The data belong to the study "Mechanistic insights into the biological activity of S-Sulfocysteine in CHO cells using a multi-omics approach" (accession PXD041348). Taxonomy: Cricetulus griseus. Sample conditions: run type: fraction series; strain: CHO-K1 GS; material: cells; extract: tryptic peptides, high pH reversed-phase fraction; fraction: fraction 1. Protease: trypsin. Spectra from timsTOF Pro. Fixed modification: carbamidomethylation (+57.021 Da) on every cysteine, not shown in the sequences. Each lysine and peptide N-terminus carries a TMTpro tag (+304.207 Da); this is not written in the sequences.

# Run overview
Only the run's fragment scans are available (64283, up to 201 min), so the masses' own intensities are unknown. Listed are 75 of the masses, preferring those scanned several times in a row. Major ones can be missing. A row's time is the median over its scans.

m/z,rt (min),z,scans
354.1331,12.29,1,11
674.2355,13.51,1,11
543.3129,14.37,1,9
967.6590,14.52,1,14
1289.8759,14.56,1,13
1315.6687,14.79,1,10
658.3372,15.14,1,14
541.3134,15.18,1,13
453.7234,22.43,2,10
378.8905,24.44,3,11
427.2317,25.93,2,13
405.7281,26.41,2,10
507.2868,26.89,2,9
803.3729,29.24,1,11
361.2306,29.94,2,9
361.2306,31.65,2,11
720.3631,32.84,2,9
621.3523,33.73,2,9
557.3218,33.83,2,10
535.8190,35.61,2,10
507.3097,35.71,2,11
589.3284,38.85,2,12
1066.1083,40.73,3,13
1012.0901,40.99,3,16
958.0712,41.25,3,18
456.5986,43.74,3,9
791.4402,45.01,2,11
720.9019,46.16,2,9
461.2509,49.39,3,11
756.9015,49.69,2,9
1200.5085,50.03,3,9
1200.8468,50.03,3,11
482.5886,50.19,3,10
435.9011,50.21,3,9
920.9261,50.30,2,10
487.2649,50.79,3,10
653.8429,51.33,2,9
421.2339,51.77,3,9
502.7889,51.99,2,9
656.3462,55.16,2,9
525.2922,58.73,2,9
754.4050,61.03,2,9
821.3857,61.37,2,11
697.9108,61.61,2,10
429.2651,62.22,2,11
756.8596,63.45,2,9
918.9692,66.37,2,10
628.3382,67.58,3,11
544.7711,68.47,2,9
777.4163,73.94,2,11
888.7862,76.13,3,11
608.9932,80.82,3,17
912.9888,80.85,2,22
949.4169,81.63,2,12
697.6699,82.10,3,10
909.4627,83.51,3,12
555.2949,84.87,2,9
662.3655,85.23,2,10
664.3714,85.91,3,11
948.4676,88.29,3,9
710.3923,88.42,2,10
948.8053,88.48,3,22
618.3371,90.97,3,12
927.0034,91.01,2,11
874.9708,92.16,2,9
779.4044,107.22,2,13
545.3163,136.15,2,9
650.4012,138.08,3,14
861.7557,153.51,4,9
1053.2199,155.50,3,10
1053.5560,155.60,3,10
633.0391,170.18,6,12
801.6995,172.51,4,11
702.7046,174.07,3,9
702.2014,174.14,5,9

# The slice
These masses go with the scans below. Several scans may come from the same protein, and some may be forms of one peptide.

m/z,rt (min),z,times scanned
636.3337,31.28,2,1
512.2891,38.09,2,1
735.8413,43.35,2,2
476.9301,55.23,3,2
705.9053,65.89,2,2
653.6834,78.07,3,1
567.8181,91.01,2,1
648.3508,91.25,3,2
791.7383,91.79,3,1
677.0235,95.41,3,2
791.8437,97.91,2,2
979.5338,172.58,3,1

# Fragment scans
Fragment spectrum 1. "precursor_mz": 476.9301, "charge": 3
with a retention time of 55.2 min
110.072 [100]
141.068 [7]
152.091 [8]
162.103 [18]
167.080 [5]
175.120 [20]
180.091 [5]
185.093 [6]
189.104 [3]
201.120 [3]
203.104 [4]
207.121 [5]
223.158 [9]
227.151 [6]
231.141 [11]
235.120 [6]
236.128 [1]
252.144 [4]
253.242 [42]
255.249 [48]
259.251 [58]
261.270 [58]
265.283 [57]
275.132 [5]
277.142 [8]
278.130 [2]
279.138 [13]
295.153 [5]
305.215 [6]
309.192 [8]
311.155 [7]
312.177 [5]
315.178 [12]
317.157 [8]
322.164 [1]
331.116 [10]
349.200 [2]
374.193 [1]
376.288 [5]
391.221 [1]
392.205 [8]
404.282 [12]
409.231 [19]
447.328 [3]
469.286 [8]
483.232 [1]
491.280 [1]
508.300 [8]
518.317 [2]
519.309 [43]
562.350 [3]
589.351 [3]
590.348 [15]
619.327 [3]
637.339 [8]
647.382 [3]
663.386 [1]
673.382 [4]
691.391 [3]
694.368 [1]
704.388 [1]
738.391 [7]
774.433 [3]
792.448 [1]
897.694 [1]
Fragment assignments:
175.120	y1
312.177	y2
409.231	y3
508.300	y4
637.339	y5
738.391	y6
404.282	b1
519.309	b2
590.348	b3
691.391	b4
792.448	b5
295.153	y2-NH3
391.221	y3-H2O
392.205	y3-NH3
491.280	y4-NH3
619.327	y5-H2O
673.382	b4-H2O
774.433	b5-H2O
376.288	a1
562.350	a3
110.072	H immonium
305.215	tag ion
Peptide call: VDATTEVPHR (99%)
Source protein: Centrosomal protein of 170 kDa (I79_005983, G3H6L8)

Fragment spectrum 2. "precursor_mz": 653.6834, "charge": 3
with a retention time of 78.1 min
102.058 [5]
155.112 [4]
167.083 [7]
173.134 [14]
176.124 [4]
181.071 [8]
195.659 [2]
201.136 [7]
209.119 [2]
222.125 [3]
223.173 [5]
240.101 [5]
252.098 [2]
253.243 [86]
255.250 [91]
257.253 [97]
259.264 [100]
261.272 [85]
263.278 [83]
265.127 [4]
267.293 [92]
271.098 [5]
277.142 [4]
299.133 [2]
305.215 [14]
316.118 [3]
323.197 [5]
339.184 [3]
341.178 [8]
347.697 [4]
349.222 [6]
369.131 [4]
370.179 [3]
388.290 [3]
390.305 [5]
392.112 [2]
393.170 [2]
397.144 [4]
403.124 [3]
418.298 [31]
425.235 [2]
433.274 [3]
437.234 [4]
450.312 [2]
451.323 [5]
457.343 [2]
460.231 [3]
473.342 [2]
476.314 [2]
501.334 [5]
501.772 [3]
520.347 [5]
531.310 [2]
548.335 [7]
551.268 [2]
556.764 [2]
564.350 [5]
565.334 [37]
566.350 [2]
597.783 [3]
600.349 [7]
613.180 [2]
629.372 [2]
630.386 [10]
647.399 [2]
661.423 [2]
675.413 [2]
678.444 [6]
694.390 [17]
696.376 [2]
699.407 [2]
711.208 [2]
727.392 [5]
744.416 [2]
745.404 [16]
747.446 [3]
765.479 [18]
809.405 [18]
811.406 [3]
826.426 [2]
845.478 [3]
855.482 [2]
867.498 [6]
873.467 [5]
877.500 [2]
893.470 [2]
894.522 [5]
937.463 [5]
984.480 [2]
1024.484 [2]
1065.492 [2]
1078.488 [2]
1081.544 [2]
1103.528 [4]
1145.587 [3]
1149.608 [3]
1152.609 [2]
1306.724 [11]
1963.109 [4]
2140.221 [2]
Fragment assignments:
451.323	y1
678.444	y3
765.479	y4
894.522	y5
418.298	b1
565.334	b2
809.405	b4
937.463	b5
548.335	y2-NH3
661.423	y3-NH3
877.500	y5-NH3
501.334	b2-CH4SO
745.404	b4-CH4SO
873.467	b5-CH4SO
390.305	a1
305.215	tag ion
Peptide call: IM[Oxidation]EDQQESLNK (90%)
Source protein: Lupus La protein homolog (Ssb, G3GU92)

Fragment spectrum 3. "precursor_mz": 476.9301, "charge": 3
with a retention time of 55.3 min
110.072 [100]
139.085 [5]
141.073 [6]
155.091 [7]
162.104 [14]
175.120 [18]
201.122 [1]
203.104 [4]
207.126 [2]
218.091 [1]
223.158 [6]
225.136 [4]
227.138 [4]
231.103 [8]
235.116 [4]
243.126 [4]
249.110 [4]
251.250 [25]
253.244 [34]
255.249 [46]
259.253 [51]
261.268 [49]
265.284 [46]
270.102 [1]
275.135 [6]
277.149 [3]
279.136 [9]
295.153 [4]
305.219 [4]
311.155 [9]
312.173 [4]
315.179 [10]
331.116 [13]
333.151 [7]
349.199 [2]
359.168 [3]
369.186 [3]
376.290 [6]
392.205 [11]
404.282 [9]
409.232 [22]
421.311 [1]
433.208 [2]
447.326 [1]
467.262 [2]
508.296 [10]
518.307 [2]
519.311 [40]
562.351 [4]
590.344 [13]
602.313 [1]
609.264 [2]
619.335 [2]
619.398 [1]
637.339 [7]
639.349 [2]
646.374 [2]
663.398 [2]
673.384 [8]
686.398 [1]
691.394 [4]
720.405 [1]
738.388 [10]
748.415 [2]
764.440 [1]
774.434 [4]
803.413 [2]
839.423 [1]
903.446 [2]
Same precursor as scan 1 and at about the same time. The peaks in common include that scan's b3, b4, y1, y2, y3, y4, y5 and y6.
Fragment assignments:
175.120	y1
312.173	y2
409.232	y3
508.296	y4
637.339	y5
738.388	y6
839.423	y7
404.282	b1
519.311	b2
590.344	b3
691.394	b4
295.153	y2-NH3
392.205	y3-NH3
619.335	y5-H2O
673.384	b4-H2O
774.434	b5-H2O
376.290	a1
562.351	a3
663.398	a4
110.072	H immonium
Peptide call: VDATTEVPHR (99%)
Source protein: Centrosomal protein of 170 kDa (I79_005983, G3H6L8)

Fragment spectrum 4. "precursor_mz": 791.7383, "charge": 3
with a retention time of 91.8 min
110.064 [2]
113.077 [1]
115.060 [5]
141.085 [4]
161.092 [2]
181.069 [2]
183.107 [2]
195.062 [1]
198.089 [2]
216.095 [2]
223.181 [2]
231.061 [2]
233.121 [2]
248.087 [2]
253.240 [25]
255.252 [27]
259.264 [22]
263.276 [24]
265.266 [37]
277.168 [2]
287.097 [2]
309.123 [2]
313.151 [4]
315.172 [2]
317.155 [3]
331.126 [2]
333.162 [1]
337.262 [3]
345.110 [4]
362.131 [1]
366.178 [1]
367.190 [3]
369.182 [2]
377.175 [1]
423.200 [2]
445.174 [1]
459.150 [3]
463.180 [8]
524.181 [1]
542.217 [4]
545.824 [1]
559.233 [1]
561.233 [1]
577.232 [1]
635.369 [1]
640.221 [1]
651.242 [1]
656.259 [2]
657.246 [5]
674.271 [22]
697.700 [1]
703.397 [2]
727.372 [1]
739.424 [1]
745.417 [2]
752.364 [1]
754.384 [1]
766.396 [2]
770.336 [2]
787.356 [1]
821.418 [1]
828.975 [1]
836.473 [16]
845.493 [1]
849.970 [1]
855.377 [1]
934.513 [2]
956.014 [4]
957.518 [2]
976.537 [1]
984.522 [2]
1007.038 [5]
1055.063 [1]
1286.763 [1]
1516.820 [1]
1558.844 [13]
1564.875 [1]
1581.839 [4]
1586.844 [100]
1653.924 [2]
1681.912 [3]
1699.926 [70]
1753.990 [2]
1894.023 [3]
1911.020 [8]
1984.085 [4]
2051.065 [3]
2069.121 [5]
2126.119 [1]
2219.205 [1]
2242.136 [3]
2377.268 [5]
Fragment assignments:
248.087	y2
362.131	y4
463.180	y5
674.271	y7
787.356	y8
934.513	b6
1586.844	b12
1699.926	b13
1911.020	b15
956.014	b15++
2069.121	b17
2126.119	b18
231.061	y2-NH3
287.097	y3-H2O
445.174	y5-H2O
656.259	y7-H2O
657.246	y7-NH3
770.336	y8-NH3
703.397	b4-NH3
635.369	b9-NH3++
1681.912	b13-H2O
1894.023	b15-NH3
2051.065	b17-H2O
1055.063	b18-NH3++
1558.844	a12
313.151	internal PNT
331.126	internal TGGD
542.217	internal PNTGGD
Peptide call: SLSQVDRPVNGEIPNTGGDN (90%)
Source protein: Centrosomal protein of 170 kDa (I79_005983, G3H6L8)

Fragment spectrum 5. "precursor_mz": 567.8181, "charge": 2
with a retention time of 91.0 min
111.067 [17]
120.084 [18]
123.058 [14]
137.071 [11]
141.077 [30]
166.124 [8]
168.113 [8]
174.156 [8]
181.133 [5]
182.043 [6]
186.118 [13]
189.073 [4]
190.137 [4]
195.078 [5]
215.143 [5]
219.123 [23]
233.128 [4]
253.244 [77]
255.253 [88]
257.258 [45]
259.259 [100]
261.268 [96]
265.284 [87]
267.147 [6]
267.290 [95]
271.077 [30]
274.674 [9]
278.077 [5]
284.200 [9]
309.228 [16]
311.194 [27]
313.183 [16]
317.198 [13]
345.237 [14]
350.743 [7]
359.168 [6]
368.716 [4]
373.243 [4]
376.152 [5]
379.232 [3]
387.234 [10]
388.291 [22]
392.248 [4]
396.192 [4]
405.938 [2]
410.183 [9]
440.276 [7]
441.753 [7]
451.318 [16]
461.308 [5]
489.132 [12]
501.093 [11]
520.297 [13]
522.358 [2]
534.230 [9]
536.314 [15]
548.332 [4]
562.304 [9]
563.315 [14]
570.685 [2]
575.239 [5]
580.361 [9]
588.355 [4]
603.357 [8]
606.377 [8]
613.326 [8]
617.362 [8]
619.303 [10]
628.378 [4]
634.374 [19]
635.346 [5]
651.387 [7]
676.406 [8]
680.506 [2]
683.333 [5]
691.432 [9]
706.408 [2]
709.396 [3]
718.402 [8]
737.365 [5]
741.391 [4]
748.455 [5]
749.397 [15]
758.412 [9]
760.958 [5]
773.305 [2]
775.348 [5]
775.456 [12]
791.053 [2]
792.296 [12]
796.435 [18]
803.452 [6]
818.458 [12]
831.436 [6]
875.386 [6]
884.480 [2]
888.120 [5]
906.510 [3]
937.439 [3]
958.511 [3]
Fragment assignments: no assignments
Peptide call: unidentified

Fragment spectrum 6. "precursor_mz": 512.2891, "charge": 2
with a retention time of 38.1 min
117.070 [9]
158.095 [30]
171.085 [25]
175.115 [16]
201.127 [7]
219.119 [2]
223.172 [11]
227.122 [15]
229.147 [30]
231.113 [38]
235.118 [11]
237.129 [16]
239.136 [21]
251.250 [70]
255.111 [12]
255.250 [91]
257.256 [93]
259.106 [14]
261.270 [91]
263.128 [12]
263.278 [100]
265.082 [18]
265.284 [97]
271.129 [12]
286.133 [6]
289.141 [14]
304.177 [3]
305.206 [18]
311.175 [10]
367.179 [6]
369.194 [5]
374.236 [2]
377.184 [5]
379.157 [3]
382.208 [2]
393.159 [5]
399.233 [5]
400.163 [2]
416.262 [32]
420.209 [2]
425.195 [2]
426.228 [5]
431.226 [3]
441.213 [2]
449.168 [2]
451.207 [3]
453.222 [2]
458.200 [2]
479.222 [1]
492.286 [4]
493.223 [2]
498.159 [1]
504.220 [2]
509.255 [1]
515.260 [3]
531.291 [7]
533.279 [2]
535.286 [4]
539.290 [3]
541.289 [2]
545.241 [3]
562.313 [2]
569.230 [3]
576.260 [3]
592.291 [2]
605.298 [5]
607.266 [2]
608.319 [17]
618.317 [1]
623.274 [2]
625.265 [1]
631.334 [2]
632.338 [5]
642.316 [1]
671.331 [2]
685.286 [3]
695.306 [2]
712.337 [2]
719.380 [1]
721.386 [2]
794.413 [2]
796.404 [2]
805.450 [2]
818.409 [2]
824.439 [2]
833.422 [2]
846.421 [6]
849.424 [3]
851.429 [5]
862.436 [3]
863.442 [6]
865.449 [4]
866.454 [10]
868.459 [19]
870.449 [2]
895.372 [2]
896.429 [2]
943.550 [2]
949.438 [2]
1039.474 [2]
Fragment assignments:
416.262	y4
531.291	y5
632.338	y6
608.319	b3
158.095	y1-NH3
399.233	y4-NH3
Peptide call: STDIGAR (90%)
Source protein: Centrosomal protein of 170 kDa (I79_005983, G3H6L8)

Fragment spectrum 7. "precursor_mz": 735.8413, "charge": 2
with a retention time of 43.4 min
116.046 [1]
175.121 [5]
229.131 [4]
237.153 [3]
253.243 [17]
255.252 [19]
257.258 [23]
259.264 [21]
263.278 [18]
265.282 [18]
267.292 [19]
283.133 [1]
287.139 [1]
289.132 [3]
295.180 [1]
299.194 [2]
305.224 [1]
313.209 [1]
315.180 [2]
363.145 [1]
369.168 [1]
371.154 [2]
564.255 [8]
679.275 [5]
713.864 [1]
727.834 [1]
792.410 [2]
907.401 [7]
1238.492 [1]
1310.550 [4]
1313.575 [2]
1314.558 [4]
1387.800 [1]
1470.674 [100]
Fragment assignments:
175.121	y1
564.255	y4
679.275	y5
907.401	y7
792.410	b5
Peptide call: SGDLDDQTCR (80%) / anything else (20%)
Source protein: Lupus La protein homolog (Ssb, G3GU92), if the peptide is right

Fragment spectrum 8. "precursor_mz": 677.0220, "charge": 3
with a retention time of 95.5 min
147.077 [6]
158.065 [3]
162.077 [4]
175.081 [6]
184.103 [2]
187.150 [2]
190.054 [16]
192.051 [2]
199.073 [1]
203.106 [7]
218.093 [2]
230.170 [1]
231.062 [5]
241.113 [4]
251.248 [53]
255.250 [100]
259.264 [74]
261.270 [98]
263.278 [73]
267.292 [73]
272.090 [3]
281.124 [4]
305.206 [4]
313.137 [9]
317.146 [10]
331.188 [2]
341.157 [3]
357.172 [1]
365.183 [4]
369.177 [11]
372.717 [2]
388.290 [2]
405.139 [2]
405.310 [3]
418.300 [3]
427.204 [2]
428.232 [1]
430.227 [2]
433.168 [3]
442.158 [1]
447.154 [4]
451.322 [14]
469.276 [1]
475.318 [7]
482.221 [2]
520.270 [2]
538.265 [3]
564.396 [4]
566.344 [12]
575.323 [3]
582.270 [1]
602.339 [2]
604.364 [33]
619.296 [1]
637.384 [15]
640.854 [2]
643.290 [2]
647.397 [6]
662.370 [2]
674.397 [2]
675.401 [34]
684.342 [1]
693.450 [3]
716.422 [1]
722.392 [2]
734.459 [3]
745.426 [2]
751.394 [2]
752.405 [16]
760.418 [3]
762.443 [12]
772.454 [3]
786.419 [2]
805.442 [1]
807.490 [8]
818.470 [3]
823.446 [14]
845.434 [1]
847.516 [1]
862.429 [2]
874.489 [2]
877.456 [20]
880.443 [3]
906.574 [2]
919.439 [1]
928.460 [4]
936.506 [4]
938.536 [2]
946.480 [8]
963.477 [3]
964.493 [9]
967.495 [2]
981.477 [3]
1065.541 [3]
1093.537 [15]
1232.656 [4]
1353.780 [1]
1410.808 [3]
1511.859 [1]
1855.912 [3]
Fragment assignments:
451.322	y1
566.344	y2
637.384	y3
752.405	y4
823.446	y5
418.300	b1
475.318	b2
604.364	b3
675.401	b4
762.443	b5
877.456	b6
964.493	b7
1093.537	b8
805.442	y5-H2O
946.480	b7-H2O
1065.541	a8
Peptide call: LGEASDSELADADK (99%)
Source protein: Centrosomal protein of 170 kDa (I79_005983, G3H6L8)

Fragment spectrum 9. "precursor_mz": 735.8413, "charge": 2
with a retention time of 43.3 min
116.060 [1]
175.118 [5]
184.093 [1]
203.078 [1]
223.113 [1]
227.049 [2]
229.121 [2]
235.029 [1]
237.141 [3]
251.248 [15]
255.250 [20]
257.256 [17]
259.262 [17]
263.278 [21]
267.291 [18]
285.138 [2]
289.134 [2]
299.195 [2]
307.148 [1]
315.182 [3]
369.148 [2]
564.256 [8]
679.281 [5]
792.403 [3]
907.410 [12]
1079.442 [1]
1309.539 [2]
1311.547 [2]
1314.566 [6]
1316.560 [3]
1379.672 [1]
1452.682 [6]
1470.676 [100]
Fragment assignments:
175.118	y1
564.256	y4
679.281	y5
1079.442	y9
792.403	b5
1470.676	precursor
Peptide call: SGDLDDQTCR (90%)
Source protein: Lupus La protein homolog (Ssb, G3GU92)

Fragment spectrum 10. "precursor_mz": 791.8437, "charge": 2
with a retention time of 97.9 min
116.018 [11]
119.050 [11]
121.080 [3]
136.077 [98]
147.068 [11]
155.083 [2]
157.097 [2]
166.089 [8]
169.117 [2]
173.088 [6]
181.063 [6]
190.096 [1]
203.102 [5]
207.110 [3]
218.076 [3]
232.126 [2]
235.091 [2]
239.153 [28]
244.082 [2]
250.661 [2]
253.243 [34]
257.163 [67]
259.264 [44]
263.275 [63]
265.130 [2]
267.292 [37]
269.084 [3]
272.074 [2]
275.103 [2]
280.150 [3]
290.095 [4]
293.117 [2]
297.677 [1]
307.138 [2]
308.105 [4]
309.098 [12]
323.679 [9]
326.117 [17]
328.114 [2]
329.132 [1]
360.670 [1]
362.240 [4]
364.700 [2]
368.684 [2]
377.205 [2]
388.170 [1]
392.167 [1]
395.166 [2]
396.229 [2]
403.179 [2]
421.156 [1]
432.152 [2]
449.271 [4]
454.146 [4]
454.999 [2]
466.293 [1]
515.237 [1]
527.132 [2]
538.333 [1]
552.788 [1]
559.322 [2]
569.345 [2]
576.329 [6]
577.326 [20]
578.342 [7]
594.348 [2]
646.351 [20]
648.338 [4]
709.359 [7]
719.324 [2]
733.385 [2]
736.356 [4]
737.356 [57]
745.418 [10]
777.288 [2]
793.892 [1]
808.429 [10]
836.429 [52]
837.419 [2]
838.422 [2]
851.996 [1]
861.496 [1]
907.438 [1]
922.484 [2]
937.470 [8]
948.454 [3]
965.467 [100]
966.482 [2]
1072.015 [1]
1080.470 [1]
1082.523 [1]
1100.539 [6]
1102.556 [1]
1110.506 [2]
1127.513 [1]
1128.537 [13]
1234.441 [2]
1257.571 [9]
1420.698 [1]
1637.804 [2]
Fragment assignments:
166.089	y1
326.117	y2
362.240	b1
449.271	b2
577.326	b3
737.356	b4
836.429	b5
965.467	b6
1128.537	b7
1257.571	b8
308.105	y2-H2O
559.322	b3-H2O
948.454	b6-NH3
1110.506	b7-H2O
709.359	a4
808.429	a5
937.470	a6
1100.539	a7
136.077	Y immonium
Peptide call: GSQCVEYECF (99%)
Source protein: Thrombomodulin (Thbd, A0A8C2LUW1)

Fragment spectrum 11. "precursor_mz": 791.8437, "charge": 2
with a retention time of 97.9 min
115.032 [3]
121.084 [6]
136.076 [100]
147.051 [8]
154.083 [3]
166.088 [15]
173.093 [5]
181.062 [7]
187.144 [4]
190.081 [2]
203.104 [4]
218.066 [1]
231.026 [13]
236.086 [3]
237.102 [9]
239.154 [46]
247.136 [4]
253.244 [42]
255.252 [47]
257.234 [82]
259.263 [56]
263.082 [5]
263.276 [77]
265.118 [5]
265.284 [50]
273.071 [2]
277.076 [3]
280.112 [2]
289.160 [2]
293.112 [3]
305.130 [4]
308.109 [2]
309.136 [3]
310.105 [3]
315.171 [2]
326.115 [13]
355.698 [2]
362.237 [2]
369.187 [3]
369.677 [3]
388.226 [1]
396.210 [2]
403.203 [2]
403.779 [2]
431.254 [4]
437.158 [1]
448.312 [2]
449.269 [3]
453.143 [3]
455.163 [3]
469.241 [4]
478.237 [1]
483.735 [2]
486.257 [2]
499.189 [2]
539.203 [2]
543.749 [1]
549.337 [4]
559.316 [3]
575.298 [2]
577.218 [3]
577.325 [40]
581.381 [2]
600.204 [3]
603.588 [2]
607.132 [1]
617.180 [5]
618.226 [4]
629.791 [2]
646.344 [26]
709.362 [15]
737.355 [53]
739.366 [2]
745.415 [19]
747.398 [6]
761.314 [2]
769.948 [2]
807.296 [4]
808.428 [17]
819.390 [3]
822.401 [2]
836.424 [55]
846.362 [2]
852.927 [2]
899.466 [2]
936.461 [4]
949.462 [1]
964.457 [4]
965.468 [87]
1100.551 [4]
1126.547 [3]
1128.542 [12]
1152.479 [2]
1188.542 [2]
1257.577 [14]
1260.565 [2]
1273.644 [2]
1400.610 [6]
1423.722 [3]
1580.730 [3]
The same precursor as scan 10 and at about the same time. The peaks in common include that scan's b3, b4, b5, b6, b7, b8, y1 and y2.
Fragment assignments:
166.088	y1
326.115	y2
455.163	y3
618.226	y4
362.237	b1
449.269	b2
577.325	b3
737.355	b4
836.424	b5
965.468	b6
1128.542	b7
1257.577	b8
308.109	y2-H2O
600.204	y4-H2O
431.254	b2-H2O
559.316	b3-H2O
819.390	b5-NH3
549.337	a3
709.362	a4
808.428	a5
453.143	internal YEC
136.076	Y immonium
Peptide call: GSQCVEYECF (99%)
Source protein: Thrombomodulin (Thbd, A0A8C2LUW1)

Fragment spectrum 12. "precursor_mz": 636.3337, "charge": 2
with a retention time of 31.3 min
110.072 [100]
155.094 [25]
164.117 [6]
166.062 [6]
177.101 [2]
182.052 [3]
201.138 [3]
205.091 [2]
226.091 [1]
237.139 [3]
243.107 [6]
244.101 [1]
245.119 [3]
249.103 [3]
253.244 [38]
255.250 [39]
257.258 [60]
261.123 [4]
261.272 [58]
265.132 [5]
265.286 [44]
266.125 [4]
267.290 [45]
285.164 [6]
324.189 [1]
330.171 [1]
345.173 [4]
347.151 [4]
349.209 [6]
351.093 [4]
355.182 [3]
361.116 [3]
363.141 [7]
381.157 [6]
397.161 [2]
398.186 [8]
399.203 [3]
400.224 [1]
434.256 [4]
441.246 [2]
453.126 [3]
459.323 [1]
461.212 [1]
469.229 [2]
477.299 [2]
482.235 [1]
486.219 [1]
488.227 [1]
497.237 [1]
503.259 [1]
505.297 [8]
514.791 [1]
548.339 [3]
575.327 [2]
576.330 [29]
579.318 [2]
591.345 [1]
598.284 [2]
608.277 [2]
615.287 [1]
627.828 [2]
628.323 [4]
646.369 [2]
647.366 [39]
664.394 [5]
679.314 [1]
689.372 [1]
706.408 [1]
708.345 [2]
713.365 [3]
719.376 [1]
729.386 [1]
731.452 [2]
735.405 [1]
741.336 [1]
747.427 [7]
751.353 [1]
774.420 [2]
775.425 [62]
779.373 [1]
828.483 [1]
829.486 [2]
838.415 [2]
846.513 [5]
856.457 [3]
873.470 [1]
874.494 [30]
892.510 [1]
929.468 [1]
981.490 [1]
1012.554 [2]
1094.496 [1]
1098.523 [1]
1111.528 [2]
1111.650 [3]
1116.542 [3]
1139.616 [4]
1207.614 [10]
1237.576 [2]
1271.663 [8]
Fragment assignments:
838.415	y8
434.256	b1
505.297	b2
576.330	b3
647.366	b4
775.425	b5
874.494	b6
1139.616	b8
243.107	y2-H2O
608.277	y5-NH3
679.314	y6-NH3
477.299	a2
548.339	a3
747.427	a5
627.828	precursor-NH3++
1271.663	precursor
110.072	H immonium
Peptide call: EAAAQVHQN (99%)
Source protein: Centrosomal protein of 170 kDa (I79_005983, G3H6L8)

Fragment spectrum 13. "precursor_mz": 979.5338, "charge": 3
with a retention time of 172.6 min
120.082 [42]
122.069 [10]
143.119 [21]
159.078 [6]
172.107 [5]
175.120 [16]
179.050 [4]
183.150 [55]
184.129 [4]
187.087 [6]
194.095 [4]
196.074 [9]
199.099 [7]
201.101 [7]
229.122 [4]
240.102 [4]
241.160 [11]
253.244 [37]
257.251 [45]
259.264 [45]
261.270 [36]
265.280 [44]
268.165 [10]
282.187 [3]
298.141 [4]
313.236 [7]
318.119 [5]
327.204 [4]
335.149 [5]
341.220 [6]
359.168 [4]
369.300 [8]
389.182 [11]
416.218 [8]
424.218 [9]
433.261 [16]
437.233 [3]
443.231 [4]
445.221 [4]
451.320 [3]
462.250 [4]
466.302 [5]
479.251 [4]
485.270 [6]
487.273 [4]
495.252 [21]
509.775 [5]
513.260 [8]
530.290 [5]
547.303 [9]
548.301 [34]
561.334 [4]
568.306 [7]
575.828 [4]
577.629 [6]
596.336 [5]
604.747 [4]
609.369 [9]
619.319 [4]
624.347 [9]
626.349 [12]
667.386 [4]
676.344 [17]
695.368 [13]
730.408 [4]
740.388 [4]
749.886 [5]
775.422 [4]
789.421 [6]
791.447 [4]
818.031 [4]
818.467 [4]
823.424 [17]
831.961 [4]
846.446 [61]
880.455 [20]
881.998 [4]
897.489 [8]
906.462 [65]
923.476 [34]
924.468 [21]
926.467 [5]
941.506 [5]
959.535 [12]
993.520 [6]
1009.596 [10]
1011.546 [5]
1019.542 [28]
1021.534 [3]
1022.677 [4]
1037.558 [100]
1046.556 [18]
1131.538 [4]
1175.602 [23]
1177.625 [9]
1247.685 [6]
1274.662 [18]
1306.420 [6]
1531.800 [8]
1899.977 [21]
Fragment assignments:
175.120	y1
335.149	y2
547.303	y4
676.344	y5
789.421	y6
846.446	y7
959.535	y8
1046.556	y9
1175.602	y10
1274.662	y11
548.301	b3
695.368	b4
823.424	b5
924.468	b6
1037.558	b7
1247.685	b9
318.119	y2-NH3
941.506	y8-H2O
530.290	b3-H2O
906.462	b6-H2O
1019.542	b7-H2O
1531.800	b13-H2O
268.165	internal PIG
120.082	F immonium
Peptide call: GADFQTLPIGSSAIVESLGLELVCR (99%)
Source protein: Thrombomodulin (Thbd, A0A8C2LUW1)

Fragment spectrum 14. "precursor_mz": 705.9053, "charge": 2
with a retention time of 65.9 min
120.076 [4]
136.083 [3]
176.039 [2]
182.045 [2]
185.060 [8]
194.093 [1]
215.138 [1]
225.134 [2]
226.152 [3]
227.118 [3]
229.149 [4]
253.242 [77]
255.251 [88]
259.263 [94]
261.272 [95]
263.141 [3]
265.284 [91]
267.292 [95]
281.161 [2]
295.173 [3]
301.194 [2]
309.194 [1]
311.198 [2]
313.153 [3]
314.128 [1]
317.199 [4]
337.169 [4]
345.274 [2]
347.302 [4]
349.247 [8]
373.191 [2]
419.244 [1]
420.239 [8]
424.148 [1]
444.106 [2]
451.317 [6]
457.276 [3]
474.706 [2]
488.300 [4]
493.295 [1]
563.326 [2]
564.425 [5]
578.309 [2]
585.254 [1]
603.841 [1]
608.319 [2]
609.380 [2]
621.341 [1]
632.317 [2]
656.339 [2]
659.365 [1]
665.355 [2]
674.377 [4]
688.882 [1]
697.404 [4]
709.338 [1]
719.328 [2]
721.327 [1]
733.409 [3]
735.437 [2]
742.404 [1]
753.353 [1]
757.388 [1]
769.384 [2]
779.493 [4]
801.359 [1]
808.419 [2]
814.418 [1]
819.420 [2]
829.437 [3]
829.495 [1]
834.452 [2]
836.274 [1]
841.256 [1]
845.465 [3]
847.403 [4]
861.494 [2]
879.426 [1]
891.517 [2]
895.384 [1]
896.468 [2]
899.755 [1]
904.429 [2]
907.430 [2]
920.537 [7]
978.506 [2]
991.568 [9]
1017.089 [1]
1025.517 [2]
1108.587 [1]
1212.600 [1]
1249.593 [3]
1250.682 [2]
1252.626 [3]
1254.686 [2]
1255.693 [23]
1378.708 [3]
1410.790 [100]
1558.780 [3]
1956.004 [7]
Fragment assignments: no assignments
Peptide call: no peptide assigned

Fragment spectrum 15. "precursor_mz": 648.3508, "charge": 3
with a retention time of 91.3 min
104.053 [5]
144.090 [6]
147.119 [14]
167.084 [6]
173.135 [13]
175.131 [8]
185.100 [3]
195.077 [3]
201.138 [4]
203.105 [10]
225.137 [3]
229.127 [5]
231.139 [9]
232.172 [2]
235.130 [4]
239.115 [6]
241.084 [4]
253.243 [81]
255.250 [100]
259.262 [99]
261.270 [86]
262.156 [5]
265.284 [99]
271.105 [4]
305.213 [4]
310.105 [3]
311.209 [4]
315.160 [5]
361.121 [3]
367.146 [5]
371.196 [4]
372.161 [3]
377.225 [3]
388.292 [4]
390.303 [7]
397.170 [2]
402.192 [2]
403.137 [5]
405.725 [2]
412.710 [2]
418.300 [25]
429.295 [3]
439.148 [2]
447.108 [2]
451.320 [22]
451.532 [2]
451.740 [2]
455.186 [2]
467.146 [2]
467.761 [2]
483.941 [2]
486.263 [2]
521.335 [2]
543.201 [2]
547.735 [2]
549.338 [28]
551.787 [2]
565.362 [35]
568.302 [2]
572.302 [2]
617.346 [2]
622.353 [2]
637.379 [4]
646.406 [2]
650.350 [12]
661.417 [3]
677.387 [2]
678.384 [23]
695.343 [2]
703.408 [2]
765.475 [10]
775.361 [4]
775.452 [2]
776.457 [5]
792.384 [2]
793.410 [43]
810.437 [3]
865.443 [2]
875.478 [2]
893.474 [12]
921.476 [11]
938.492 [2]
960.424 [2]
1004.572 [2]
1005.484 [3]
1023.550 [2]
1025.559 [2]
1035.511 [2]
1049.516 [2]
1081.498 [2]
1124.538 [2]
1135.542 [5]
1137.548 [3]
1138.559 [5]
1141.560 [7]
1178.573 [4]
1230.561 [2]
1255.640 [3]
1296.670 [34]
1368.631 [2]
Relative to scan 2, the neutral mass is about 16.00 Da lighter. Shared peaks include scan 2's b1, y1 and y4. Moved by the same mass: that scan's b2 to 549.338, b4 to 793.410, b5 to 921.476.
Fragment assignments:
451.320	y1
565.362	y2
765.475	y4
418.300	b1
549.338	b2
678.384	b3
793.410	b4
921.476	b5
1049.516	b6
1178.573	b7
661.417	y3-NH3
1004.572	y6-H2O
390.303	a1
521.335	a2
893.474	a5
104.053	M immonium
305.213	tag ion
Peptide call: IMEDQQESLNK (99%)
Source protein: Lupus La protein homolog (Ssb, G3GU92)

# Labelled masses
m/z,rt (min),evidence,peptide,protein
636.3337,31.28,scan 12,EAAAQVHQN,Centrosomal protein of 170 kDa (G3H6L8)
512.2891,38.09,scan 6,STDIGAR,Centrosomal protein of 170 kDa (G3H6L8)
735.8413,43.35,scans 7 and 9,SGDLDDQTCR,Ssb
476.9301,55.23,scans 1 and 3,VDATTEVPHR,Centrosomal protein of 170 kDa (G3H6L8)
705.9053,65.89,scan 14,unknown,-
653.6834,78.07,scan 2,IM[Oxidation]EDQQESLNK,Ssb
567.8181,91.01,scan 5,unknown,-
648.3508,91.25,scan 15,IMEDQQESLNK,Ssb
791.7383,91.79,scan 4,SLSQVDRPVNGEIPNTGGDN,Centrosomal protein of 170 kDa (G3H6L8)
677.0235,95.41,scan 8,LGEASDSELADADK,Centrosomal protein of 170 kDa (G3H6L8)
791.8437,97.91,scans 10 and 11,GSQCVEYECF,Thbd
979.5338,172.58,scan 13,GADFQTLPIGSSAIVESLGLELVCR,Thbd

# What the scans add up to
- Scans 1, 3, 4, 6, 8 and 12: 5 peptides of Centrosomal protein of 170 kDa (I79_005983, G3H6L8). These scans cover residues 143-152, 738-746, 754-773, 1049-1055 and 1162-1175 of its 1638 residues.
- Scans 2, 9 and 15: 2 peptides of Lupus La protein homolog (Ssb, G3GU92). These scans cover residues 236-245 and 317-327 of its 407 residues. Scan 7 may belong here too.
- Scans 10, 11 and 13: 2 peptides of Thrombomodulin (Thbd, A0A8C2LUW1). These scans cover residues 27-36 and 201-225 of its 577 residues.